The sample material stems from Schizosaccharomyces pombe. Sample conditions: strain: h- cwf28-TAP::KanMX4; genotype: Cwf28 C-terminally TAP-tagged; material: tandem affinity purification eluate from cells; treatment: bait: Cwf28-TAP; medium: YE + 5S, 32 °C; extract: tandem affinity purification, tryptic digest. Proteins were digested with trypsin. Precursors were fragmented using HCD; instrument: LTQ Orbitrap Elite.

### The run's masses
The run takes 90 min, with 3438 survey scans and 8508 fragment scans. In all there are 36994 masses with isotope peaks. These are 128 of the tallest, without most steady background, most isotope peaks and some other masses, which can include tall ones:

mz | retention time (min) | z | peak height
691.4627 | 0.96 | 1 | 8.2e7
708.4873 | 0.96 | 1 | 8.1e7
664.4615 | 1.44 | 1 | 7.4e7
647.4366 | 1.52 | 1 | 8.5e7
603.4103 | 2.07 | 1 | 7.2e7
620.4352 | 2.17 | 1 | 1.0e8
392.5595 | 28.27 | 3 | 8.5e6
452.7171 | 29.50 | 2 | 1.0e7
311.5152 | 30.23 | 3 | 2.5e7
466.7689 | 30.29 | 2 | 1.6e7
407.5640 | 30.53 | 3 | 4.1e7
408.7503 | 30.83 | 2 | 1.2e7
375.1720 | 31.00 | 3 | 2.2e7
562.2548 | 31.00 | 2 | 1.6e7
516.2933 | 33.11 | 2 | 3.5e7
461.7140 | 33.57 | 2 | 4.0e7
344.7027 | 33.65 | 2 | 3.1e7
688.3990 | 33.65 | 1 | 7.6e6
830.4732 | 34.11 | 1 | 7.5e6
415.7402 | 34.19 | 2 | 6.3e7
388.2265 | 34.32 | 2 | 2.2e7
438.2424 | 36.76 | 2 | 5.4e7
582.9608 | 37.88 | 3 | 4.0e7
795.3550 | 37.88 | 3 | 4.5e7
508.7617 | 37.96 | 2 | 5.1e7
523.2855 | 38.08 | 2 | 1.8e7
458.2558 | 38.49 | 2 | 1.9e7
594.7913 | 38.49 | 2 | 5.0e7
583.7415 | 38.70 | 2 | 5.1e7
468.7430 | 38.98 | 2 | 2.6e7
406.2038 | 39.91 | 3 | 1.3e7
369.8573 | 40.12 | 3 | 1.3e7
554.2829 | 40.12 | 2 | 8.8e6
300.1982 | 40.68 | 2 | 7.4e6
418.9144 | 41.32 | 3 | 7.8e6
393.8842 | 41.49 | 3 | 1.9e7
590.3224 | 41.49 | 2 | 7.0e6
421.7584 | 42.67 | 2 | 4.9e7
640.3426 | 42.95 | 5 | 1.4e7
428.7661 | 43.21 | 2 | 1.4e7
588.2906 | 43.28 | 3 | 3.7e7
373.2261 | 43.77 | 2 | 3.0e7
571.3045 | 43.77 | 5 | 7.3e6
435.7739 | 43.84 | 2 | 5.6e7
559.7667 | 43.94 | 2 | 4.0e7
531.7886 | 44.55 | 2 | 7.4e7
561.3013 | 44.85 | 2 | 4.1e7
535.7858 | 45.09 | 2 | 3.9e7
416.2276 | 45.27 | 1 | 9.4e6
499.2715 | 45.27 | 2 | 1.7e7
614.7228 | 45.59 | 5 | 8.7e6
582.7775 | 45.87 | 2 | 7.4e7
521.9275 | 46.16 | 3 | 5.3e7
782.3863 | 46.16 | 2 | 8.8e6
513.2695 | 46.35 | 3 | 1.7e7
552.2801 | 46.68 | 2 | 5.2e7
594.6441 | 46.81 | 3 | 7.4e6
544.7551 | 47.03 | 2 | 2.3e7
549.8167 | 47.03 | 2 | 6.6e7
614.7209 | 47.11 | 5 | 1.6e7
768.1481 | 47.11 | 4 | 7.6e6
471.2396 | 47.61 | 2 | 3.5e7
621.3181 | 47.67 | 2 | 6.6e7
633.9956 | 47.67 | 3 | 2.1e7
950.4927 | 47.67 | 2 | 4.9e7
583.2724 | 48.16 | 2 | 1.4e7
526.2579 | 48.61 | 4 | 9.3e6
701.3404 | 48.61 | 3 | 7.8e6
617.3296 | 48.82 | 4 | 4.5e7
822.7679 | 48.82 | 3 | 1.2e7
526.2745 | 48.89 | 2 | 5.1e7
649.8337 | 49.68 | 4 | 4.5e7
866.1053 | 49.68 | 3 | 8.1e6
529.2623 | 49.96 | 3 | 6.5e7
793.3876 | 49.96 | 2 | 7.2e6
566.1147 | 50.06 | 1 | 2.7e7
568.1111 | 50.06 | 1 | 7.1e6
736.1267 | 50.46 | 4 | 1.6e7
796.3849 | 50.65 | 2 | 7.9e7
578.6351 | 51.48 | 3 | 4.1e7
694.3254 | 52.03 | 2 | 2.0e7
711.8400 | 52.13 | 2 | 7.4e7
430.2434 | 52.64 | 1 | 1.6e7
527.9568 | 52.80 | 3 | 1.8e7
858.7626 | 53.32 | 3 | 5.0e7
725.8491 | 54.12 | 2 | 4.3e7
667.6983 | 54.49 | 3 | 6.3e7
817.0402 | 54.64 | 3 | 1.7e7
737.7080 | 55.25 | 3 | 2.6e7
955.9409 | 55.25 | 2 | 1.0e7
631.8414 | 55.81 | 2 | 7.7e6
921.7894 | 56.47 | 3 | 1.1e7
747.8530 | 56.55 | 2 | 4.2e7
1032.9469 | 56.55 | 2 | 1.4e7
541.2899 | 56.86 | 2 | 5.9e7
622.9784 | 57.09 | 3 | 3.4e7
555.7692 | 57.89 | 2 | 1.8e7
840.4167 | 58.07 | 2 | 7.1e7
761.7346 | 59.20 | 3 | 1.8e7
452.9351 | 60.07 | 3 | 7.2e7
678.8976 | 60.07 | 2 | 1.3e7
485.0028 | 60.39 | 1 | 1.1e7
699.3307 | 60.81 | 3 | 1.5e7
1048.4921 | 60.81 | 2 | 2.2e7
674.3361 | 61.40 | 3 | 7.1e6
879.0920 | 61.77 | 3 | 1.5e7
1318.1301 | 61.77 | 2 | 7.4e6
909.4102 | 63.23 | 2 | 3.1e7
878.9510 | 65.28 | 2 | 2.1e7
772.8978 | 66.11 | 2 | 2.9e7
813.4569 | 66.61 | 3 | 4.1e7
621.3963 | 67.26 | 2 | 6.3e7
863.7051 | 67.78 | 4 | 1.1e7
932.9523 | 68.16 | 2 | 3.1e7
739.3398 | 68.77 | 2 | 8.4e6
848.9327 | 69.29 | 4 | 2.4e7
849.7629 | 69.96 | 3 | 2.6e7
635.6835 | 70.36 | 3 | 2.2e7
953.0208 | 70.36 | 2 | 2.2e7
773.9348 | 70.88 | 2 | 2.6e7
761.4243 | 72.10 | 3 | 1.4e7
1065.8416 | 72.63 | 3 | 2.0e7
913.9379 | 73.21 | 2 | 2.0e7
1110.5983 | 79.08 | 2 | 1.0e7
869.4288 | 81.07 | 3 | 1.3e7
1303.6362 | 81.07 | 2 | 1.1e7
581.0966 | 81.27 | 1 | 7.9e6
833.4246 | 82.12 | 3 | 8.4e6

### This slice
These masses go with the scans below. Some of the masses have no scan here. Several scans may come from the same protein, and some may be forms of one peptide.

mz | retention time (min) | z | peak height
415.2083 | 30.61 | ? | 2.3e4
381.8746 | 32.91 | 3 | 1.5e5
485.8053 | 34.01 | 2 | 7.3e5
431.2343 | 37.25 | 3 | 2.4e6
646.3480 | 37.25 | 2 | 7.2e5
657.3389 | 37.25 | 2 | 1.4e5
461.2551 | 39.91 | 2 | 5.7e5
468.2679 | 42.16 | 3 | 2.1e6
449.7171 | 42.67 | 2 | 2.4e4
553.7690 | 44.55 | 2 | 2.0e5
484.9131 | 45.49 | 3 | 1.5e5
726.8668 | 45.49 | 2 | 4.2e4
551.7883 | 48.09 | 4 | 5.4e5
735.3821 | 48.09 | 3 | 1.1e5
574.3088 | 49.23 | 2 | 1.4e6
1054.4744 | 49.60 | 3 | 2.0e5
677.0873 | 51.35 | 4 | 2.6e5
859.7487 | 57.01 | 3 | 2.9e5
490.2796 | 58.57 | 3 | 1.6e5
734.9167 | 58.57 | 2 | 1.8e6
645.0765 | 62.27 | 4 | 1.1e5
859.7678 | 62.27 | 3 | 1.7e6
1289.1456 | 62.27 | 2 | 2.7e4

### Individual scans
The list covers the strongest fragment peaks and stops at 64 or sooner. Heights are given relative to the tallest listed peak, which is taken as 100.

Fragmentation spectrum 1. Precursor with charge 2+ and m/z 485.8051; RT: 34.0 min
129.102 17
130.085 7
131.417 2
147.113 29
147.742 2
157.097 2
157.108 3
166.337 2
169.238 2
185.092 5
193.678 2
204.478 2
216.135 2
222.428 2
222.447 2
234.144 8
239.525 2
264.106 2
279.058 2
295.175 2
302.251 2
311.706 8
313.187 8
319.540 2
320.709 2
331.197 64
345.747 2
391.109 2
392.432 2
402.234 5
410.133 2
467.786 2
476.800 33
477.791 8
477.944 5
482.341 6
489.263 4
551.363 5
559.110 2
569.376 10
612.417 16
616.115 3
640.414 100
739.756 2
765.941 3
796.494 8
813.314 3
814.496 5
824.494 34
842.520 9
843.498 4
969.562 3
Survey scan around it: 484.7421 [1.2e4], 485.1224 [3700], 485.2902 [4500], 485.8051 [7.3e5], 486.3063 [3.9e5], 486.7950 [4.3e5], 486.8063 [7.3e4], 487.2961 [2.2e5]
Proposed sequence: RVIISAPSK, very strong
Source protein: Glyceraldehyde-3-phosphate dehydrogenase 1 (tdh1, P78958) (or a close relative)
Ions assigned:
147.113	y1
234.144	y2
331.197	y3
402.234	y4
489.263	y5
814.496	y8
482.341	b4
569.376	b5
640.414	b6
320.709	b6^2+
824.494	b8
129.102	y1-18
130.085	y1-17
216.135	y2-18
313.187	y3-18
796.494	y8-18
551.363	b5-18
311.706	b6-18^2+
612.417	a6
476.800	precursor-18^2+
157.097	int(PS-28)
185.092	int(PS)

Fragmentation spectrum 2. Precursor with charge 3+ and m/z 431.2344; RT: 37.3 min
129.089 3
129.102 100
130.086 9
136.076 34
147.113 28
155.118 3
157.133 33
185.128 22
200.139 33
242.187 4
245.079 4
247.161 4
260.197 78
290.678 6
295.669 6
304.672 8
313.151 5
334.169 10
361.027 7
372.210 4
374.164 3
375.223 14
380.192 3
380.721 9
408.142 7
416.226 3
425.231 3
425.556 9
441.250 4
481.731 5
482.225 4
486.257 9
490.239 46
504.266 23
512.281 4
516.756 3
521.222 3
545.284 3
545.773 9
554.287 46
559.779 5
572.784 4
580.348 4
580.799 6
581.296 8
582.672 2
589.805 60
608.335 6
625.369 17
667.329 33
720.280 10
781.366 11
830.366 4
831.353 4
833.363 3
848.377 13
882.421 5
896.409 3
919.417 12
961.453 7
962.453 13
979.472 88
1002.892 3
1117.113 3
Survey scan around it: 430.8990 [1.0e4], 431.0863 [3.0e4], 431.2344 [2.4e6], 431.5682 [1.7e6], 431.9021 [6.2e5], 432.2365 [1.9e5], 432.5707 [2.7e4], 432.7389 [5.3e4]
Proposed sequence: LAKPTNYEDIK, very strong
Source protein: Glyceraldehyde-3-phosphate dehydrogenase 1 (tdh1, P78958) (or a close relative)
Ions assigned:
147.113	y1
260.197	y2
375.223	y3
504.266	y4
667.329	y5
334.169	y5^2+
781.366	y6
882.421	y7
979.472	y8
490.239	y8^2+
554.287	y9^2+
589.805	y10^2+
185.128	b2
625.369	b6
516.756	b9^2+
129.102	y1-18
130.086	y1-17
242.187	y2-18
486.257	y4-18
961.453	y8-18
962.453	y8-17
481.731	y8-17^2+
545.284	y9-18^2+
545.773	y9-17^2+
580.799	y10-18^2+
581.296	y10-17^2+
247.161	b5-18^2+
608.335	b6-17
304.672	b6-17^2+
157.133	a2
425.231	precursor-18^3+
425.556	precursor-17^3+
200.139	int(AK)
313.151	int(PTN)
408.142	int(YED)
521.222	int(YEDI)
720.280	int(PTNYED)
136.076	Y immonium

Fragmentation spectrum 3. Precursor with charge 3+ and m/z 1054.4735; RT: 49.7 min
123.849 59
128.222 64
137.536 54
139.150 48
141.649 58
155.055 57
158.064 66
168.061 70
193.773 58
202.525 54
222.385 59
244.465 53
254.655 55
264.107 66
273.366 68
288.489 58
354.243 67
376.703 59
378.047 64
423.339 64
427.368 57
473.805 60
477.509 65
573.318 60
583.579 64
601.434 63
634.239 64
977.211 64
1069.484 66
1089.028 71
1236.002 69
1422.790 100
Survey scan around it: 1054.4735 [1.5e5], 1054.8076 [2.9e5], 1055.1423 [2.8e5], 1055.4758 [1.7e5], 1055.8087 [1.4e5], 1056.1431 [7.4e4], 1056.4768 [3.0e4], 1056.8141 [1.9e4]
Proposed sequence: unidentified

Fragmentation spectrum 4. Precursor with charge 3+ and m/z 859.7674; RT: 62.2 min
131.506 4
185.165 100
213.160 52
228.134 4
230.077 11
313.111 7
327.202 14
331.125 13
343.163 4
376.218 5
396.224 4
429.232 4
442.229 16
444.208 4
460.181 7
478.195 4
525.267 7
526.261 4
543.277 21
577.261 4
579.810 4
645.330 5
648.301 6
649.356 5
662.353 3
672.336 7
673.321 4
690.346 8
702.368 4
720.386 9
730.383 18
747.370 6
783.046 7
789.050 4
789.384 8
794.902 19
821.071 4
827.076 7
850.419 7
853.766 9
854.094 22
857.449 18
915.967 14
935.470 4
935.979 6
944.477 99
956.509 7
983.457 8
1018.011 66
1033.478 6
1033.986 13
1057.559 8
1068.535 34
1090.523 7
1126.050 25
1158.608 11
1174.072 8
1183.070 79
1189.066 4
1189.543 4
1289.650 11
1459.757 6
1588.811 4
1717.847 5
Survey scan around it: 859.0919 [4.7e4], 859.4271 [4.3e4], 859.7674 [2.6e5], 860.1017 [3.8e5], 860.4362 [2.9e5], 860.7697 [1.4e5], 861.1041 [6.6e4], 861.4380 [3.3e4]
Proposed sequence: VINDTFGIEEGLMTTVHATTATQK, very strong
Source protein: Glyceraldehyde-3-phosphate dehydrogenase 1 (tdh1, P78958) (or a close relative)
Ions assigned:
376.218	y3
649.356	y6
720.386	y7
857.449	y8
956.509	y9
1057.559	y10
1158.608	y11
579.810	y11^2+
1289.650	y12
645.330	y12^2+
1459.757	y14
730.383	y14^2+
1588.811	y15
794.902	y15^2+
1717.847	y16
915.967	y17^2+
944.477	y18^2+
1018.011	y19^2+
1068.535	y20^2+
1126.050	y21^2+
1183.070	y22^2+
789.050	y22^3+
213.160	b2
327.202	b3
442.229	b4
543.277	b5
690.346	b6
747.370	b7
850.419	y16-18^2+
935.470	y18-18^2+
1174.072	y22-18^2+
525.267	b5-18
672.336	b6-18
673.321	b6-17
185.165	a2
662.353	a6
853.766	precursor-18^3+
854.094	precursor-17^3+
228.134	int(IN)
230.077	int(ND)
313.111	int(NDT-18)
331.125	int(NDT)
343.163	int(IND)
444.208	int(INDT)
478.195	int(NDTF)
789.384	y22^3+ M+1
935.979	y18-18^2+ M+1

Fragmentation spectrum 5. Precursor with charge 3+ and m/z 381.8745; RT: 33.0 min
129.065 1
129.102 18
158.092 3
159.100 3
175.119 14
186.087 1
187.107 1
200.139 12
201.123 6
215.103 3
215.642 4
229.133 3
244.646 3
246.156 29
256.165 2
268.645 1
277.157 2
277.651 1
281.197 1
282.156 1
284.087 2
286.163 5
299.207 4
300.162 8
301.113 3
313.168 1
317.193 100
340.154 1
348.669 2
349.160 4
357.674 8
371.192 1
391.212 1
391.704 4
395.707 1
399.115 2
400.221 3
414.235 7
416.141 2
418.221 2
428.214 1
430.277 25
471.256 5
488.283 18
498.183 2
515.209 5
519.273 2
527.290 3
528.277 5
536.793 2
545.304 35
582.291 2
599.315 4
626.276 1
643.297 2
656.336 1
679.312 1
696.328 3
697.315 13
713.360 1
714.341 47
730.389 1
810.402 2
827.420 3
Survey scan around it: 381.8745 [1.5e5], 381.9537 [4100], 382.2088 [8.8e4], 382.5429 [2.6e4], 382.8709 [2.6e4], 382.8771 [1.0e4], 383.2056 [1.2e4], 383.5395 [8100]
Proposed sequence: AKVDGQDLAAR, very strong
Source protein: Splicing factor 3B subunit 6-like protein (SPBC29A3.07c, O59670)
Ions assigned:
175.119	y1
246.156	y2
317.193	y3
159.100	y3^2+
430.277	y4
215.642	y4^2+
545.304	y5
730.389	y7
536.793	y10^2+
200.139	b2
299.207	b3
414.235	b4
471.256	b5
599.315	b6
300.162	b6^2+
714.341	b7
357.674	b7^2+
827.420	b8
158.092	y1-17
229.133	y2-17
527.290	y5-18
528.277	y5-17
656.336	y6-17
713.360	y7-17
281.197	b3-18
582.291	b6-17
696.328	b7-18
697.315	b7-17
348.669	b7-18^2+
349.160	b7-17^2+
810.402	b8-17
186.087	int(GQ)
187.107	int(VD-28)
215.103	int(VD)
256.165	int(LAA)
301.113	int(DGQ)
371.192	int(DLAA)
400.221	int(KVDG)
416.141	int(DGQD)
428.214	int(QDLA)

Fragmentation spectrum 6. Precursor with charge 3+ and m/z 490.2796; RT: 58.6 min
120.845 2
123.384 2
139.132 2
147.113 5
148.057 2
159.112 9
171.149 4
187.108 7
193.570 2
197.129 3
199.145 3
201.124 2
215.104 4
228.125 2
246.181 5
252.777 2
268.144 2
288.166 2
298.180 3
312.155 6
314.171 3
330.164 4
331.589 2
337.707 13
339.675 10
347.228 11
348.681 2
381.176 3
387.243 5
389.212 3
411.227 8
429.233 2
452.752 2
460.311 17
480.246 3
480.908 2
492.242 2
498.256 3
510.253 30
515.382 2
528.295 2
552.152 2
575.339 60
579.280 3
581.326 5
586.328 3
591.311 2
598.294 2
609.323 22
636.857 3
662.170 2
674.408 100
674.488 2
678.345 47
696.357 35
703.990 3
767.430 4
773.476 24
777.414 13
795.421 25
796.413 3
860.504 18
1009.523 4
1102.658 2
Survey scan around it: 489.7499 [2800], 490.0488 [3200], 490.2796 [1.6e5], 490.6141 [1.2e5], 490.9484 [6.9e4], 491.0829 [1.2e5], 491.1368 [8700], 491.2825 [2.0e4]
Proposed sequence: VPTPDVSVVDLTVK, very strong
Source protein: Glyceraldehyde-3-phosphate dehydrogenase 1 (tdh1, P78958) (or a close relative)
Ions assigned:
147.113	y1
246.181	y2
347.228	y3
460.311	y4
575.339	y5
674.408	y6
337.707	y6^2+
773.476	y7
387.243	y7^2+
860.504	y8
586.328	y11^2+
636.857	y12^2+
197.129	b2
298.180	b3
510.253	b5
609.323	b6
696.357	b7
795.421	b8
1009.523	b10
492.242	b5-18
591.311	b6-18
678.345	b7-18
777.414	b8-18
581.326	a6
767.430	a8
159.112	int(VS-28)
171.149	int(VV-28)
187.108	int(VS)
199.145	int(VV)
201.124	int(TV)
215.104	int(DV)
312.155	int(PDV)
314.171	int(VVD)
330.164	int(DLT)
429.233	int(VDLT)
498.256	int(PDVSV)

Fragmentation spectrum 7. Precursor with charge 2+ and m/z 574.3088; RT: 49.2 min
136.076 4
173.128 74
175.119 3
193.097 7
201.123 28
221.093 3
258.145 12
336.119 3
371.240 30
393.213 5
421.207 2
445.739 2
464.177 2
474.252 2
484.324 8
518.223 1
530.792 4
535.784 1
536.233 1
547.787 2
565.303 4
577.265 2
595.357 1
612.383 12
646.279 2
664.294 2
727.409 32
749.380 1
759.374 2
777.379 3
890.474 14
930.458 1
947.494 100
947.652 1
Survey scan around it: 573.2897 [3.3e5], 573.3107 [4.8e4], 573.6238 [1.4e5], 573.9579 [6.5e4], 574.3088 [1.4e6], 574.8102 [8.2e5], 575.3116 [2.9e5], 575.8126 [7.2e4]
Proposed sequence: SLGYDQIPVR, very strong
Source protein: Small ribosomal subunit protein eS17A (rps1701, O42984)
Ions assigned:
175.119	y1
371.240	y3
484.324	y4
612.383	y5
727.409	y6
890.474	y7
445.739	y7^2+
947.494	y8
474.252	y8^2+
530.792	y9^2+
201.123	b2
258.145	b3
421.207	b4
536.233	b5
664.294	b6
777.379	b7
595.357	y5-17
518.223	b5-18
646.279	b6-18
759.374	b7-18
173.128	a2
393.213	a4
749.380	a7
565.303	precursor-18^2+
193.097	int(GY-28)
221.093	int(GY)
336.119	int(GYD)
464.177	int(GYDQ)
136.076	Y immonium

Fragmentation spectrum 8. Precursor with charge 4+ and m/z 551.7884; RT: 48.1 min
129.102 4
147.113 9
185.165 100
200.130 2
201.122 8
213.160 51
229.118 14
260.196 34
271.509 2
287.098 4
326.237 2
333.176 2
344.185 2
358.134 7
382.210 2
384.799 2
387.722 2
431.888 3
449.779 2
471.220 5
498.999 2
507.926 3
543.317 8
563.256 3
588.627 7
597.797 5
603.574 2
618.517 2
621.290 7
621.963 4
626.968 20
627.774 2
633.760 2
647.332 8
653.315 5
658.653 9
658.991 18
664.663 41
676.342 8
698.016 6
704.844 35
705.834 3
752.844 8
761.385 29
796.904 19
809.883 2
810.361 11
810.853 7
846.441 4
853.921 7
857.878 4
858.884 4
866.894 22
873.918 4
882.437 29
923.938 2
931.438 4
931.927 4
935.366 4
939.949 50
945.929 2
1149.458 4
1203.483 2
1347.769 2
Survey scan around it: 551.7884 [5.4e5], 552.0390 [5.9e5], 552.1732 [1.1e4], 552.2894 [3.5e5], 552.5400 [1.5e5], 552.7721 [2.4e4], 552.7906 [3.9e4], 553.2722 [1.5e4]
Proposed sequence: LVIDGNAIDVHNERDPADIK, very strong
Source protein: Glyceraldehyde-3-phosphate dehydrogenase 1 (tdh1, P78958)
Ions assigned:
147.113	y1
260.196	y2
543.317	y5
597.797	y10^2+
647.332	y11^2+
431.888	y11^3+
704.844	y12^2+
761.385	y13^2+
507.926	y13^3+
796.904	y14^2+
853.921	y15^2+
882.437	y16^2+
588.627	y16^3+
939.949	y17^2+
626.968	y17^3+
664.663	y18^3+
213.160	b2
129.102	y1-18
873.918	y16-17^2+
931.438	y17-17^2+
185.165	a2
201.122	int(ID-28)
229.118	int(ID)
287.098	int(DGN)
358.134	int(DGNA)

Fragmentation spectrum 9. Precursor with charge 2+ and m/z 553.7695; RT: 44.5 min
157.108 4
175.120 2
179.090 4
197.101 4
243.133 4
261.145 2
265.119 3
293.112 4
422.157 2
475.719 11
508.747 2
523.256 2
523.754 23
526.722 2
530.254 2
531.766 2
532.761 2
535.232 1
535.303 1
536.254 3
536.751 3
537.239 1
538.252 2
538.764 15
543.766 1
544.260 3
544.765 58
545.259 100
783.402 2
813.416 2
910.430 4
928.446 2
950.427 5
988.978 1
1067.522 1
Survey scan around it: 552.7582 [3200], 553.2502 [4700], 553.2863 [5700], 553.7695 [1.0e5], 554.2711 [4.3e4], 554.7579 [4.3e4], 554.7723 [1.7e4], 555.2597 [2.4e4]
Proposed sequence: no reliable match

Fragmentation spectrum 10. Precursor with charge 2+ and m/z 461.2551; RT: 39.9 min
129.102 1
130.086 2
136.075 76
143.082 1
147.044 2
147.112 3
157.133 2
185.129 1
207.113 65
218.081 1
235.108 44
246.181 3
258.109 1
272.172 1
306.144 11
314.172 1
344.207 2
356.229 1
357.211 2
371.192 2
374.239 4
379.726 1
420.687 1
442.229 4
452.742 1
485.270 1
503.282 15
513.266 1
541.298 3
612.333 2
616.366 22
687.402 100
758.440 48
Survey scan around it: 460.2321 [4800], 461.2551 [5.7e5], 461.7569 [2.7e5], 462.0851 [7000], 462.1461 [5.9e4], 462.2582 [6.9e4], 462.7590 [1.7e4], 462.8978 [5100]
Proposed sequence: YAALEQVK, very strong
Source protein: Splicing factor 3B subunit 6-like protein (SPBC29A3.07c, O59670)
Ions assigned:
147.112	y1
246.181	y2
374.239	y3
503.282	y4
616.366	y5
687.402	y6
344.207	y6^2+
758.440	y7
379.726	y7^2+
235.108	b2
306.144	b3
129.102	y1-18
130.086	y1-17
356.229	y3-18
357.211	y3-17
485.270	y4-18
207.113	a2
452.742	precursor-17^2+
143.082	int(AA)
157.133	int(AL-28)
185.129	int(AL)
258.109	int(EQ)
314.172	int(ALE)
371.192	int(LEQ)
442.229	int(ALEQ)
136.075	Y immonium

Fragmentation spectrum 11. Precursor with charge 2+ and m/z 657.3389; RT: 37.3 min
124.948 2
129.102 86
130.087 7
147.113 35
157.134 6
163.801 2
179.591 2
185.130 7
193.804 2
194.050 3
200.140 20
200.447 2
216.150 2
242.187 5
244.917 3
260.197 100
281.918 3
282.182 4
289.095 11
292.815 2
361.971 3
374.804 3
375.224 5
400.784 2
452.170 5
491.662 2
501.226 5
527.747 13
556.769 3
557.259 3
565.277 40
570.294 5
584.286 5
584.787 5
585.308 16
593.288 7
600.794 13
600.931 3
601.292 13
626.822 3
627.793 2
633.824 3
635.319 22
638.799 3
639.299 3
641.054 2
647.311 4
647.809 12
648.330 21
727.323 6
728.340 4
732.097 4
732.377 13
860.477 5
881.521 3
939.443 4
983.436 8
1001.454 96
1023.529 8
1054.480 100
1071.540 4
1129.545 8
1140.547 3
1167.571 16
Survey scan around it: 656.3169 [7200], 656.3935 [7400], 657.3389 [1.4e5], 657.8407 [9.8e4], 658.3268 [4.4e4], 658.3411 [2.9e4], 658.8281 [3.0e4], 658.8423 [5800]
Against scan 2, this peptide measures about 21.98 Da heavier. Recurring here: scan 2's b2, y1, y2 and y3. Shifted by that mass, divided by the ion's charge: scan 2's b9^2+ to 527.747, y8 to 1001.454, y8^2+ to 501.226, y9^2+ to 565.277, y10^2+ to 600.794.
Proposed sequence: LAKPTNYEDIK with a sodium ion in place of a proton (+21.982 Da) (unlocalised), strong
Source protein: Glyceraldehyde-3-phosphate dehydrogenase 1 (tdh1, P78958) (or a close relative)
Ions assigned:
147.113	y1
260.197	y2
375.224	y3
1001.454	y8
501.226	y8^2+
1129.545	y9
565.277	y9^2+
600.794	y10^2+
185.130	b2
939.443	b8
1054.480	b9
527.747	b9^2+
1167.571	b10
584.286	b10^2+
129.102	y1-18
130.087	y1-17
242.187	y2-18
983.436	y8-18
556.769	y9-17^2+
157.134	a2
648.330	precursor-18^2+
200.140	int(AK)
584.787	b10^2+ M+1
601.292	y10^2+ M+1

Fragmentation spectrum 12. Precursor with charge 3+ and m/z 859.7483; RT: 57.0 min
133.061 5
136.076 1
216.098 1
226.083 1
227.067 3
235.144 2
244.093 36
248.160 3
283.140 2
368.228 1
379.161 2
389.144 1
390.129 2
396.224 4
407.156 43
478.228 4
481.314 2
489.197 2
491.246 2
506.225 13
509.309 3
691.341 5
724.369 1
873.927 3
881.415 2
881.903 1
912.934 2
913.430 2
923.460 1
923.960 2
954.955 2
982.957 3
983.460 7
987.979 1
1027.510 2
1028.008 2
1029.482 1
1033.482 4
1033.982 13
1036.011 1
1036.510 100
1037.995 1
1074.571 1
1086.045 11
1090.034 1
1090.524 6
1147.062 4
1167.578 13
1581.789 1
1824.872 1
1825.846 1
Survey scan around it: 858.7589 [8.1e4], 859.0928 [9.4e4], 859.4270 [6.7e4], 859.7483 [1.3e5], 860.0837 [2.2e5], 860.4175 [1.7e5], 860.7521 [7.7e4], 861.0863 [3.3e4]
Proposed sequence: DQYVPEVSELEVDRVNVDQDTK, strong
Source protein: Small ribosomal subunit protein eS17A (rps1701, O42984)
Ions assigned:
248.160	y2
491.246	y4
873.927	y15^2+
923.460	y16^2+
987.979	y17^2+
1036.510	y18^2+
1086.045	y19^2+
724.369	y19^3+
1167.578	y20^2+
244.093	b2
407.156	b3
506.225	b4
1027.510	y18-18^2+
226.083	b2-18
227.067	b2-17
389.144	b3-18
390.129	b3-17
489.197	b4-17
216.098	a2
379.161	a3
478.228	a4
136.076	Y immonium
923.960	y16^2+ M+1
1028.008	y18-18^2+ M+1

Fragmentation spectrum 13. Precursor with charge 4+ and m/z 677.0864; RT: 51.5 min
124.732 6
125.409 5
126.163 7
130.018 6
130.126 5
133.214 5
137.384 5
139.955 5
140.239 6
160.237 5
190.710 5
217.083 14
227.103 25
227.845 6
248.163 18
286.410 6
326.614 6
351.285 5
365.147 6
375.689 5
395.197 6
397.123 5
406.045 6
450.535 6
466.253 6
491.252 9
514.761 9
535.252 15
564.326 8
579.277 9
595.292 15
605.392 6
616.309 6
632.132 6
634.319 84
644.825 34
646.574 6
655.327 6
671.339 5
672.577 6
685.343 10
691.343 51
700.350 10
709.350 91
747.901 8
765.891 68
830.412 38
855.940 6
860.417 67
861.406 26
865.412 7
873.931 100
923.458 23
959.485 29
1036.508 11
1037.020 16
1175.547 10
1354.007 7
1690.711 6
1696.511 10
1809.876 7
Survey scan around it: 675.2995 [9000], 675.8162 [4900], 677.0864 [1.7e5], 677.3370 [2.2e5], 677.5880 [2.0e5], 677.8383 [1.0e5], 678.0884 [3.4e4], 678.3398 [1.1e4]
Compared with scan 12, this peptide measures about 128.09 Da heavier. Recurring here: that scan's y2, y4, y15^2+, y16^2+ and y18^2+. Moved by the same mass: that scan's b3 to 535.252 (b4 here), b4 to 634.319 (b5 here).
Proposed sequence: KDQYVPEVSELEVDRVNVDQDTK, very strong
Source protein: Small ribosomal subunit protein eS17A (rps1701, O42984)
Ions assigned:
248.163	y2
491.252	y4
595.292	y10^2+
765.891	y13^2+
830.412	y14^2+
873.931	y15^2+
923.458	y16^2+
1036.508	y18^2+
691.343	y18^3+
535.252	b4
634.319	b5
860.417	b7
959.485	b8
1175.547	b10
644.825	b11^2+
709.350	b12^2+
865.412	y15-17^2+
227.103	b2-17
616.309	b5-18
514.761	b9-18^2+
579.277	b10-18^2+
672.577	precursor-18^4+
217.083	int(SE)
655.327	int(PEVSEL)

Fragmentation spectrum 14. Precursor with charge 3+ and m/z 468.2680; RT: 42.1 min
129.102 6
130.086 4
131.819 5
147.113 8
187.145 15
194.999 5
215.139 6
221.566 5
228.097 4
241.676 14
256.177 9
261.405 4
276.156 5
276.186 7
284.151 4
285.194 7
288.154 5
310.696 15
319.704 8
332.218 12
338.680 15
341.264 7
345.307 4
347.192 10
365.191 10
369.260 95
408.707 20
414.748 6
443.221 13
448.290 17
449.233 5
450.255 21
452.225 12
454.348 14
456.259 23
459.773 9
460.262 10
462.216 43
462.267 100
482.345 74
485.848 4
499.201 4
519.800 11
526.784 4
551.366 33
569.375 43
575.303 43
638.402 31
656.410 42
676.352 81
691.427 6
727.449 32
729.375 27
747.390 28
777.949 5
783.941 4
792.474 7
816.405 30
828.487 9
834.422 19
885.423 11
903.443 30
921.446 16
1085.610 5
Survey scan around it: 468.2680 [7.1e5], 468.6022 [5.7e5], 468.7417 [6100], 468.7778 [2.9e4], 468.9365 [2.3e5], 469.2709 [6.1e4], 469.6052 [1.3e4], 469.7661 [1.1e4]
Proposed sequence: none found

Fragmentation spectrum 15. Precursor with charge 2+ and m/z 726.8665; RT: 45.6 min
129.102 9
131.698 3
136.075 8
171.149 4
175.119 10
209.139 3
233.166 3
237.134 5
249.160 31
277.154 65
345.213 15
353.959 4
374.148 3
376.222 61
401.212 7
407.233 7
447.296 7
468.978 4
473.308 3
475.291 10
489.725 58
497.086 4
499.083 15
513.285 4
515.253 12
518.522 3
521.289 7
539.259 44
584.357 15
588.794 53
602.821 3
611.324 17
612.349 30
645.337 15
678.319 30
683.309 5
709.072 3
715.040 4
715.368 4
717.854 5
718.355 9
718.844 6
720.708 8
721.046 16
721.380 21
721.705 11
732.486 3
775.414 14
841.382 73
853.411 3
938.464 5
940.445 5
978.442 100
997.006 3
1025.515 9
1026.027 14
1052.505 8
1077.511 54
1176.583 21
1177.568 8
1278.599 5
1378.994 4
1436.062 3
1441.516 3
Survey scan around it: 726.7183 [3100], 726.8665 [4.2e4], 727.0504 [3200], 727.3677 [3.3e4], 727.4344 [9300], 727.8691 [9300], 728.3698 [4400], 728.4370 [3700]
Proposed sequence: YLVVHYYNPER, very strong
Source protein: Splicing factor 3B subunit 6-like protein (SPBC29A3.07c, O59670)
Ions assigned:
175.119	y1
401.212	y3
515.253	y4
678.319	y5
841.382	y6
978.442	y7
489.725	y7^2+
1077.511	y8
539.259	y8^2+
1176.583	y9
588.794	y9^2+
645.337	y10^2+
277.154	b2
376.222	b3
475.291	b4
612.349	b5
775.414	b6
938.464	b7
1052.505	b8
1278.599	b10
249.160	a2
447.296	a4
584.357	a5
717.854	precursor-18^2+
718.355	precursor-17^2+
209.139	int(VH-28)
237.134	int(VH)
136.075	Y immonium

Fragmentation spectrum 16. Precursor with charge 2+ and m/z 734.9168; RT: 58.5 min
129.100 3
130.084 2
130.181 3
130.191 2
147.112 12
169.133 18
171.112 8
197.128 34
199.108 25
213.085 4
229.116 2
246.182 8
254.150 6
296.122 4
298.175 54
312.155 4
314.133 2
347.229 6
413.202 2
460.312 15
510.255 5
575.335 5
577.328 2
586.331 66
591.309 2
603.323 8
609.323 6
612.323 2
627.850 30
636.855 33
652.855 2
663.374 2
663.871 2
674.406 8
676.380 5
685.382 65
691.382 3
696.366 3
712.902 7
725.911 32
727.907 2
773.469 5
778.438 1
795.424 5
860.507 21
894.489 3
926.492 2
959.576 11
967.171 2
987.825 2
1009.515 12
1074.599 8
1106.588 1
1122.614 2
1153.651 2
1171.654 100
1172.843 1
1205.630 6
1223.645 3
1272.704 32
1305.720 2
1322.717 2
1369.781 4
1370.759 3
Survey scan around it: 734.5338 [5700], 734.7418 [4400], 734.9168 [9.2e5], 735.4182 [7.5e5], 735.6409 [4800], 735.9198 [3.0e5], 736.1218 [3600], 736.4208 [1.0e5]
Same neutral mass as scan 6, at another charge and at about the same time. Recurring here: scan 6's y3, y4, y5, y6, y7, y8, y11^2+ and y12^2+.
Proposed sequence: VPTPDVSVVDLTVK, very strong
Source protein: Glyceraldehyde-3-phosphate dehydrogenase 1 (tdh1, P78958) (or a close relative)
Ions assigned:
147.112	y1
246.182	y2
347.229	y3
460.312	y4
575.335	y5
674.406	y6
773.469	y7
860.507	y8
959.576	y9
1074.599	y10
1171.654	y11
586.331	y11^2+
1272.704	y12
636.855	y12^2+
685.382	y13^2+
197.128	b2
298.175	b3
510.255	b5
609.323	b6
795.424	b8
894.489	b9
1009.515	b10
1122.614	b11
1223.645	b12
1322.717	b13
130.084	y1-17
1153.651	y11-18
577.328	y11-18^2+
627.850	y12-18^2+
676.380	y13-18^2+
591.309	b6-18
1205.630	b12-18
169.133	a2
725.911	precursor-18^2+
171.112	int(PT-28)
199.108	int(PT)
213.085	int(PD)
229.116	int(DL)
296.122	int(TPD-18)
312.155	int(PDV)
314.133	int(TPD)
413.202	int(TPDV)

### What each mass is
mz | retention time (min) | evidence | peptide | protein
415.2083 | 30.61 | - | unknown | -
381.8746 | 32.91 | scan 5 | AKVDGQDLAAR | SPBC29A3.07c
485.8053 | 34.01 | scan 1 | RVIISAPSK | tdh1 (or a close relative)
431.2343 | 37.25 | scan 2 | LAKPTNYEDIK | tdh1 (or a close relative)
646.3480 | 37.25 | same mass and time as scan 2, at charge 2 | LAKPTNYEDIK | tdh1 (or a close relative)
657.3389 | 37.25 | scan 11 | LAKPTNYEDIK with a sodium ion in place of a proton (+21.982 Da) (unlocalised) | tdh1 (or a close relative)
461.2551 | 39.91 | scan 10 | YAALEQVK | SPBC29A3.07c
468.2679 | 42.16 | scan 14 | unknown | -
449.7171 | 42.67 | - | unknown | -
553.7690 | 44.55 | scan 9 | unknown | -
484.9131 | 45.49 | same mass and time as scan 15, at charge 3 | YLVVHYYNPER | SPBC29A3.07c
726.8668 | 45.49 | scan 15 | YLVVHYYNPER | SPBC29A3.07c
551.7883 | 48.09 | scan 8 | LVIDGNAIDVHNERDPADIK | tdh1
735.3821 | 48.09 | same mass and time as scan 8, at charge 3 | LVIDGNAIDVHNERDPADIK | tdh1
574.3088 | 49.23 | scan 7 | SLGYDQIPVR | rps1701
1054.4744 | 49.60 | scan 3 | unknown | -
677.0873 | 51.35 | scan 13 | KDQYVPEVSELEVDRVNVDQDTK | rps1701
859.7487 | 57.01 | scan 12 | DQYVPEVSELEVDRVNVDQDTK | rps1701
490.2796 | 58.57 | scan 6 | VPTPDVSVVDLTVK | tdh1 (or a close relative)
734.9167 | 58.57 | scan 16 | VPTPDVSVVDLTVK | tdh1 (or a close relative)
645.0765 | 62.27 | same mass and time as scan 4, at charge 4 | VINDTFGIEEGLMTTVHATTATQK | tdh1 (or a close relative)
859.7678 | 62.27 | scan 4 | VINDTFGIEEGLMTTVHATTATQK | tdh1 (or a close relative)
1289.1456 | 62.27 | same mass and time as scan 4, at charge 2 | VINDTFGIEEGLMTTVHATTATQK | tdh1 (or a close relative)

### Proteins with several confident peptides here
- Scans 1, 2, 4, 6, 8, 11 and 16: 5 peptides of Glyceraldehyde-3-phosphate dehydrogenase 1 (tdh1, P78958). These scans cover residues 67-86, 118-126, 163-186 and 235-259 of its 336 residues. 4 of the peptides could also come from a close relative.
- Scans 5, 10 and 15: 3 peptides of Splicing factor 3B subunit 6-like protein (SPBC29A3.07c, O59670). These scans cover residues 79-108 of its 115 residues.
- Scans 7, 12 and 13: 3 peptides of Small ribosomal subunit protein eS17A (rps1701, O42984). These scans cover residues 81-103 and 108-117 of its 131 residues.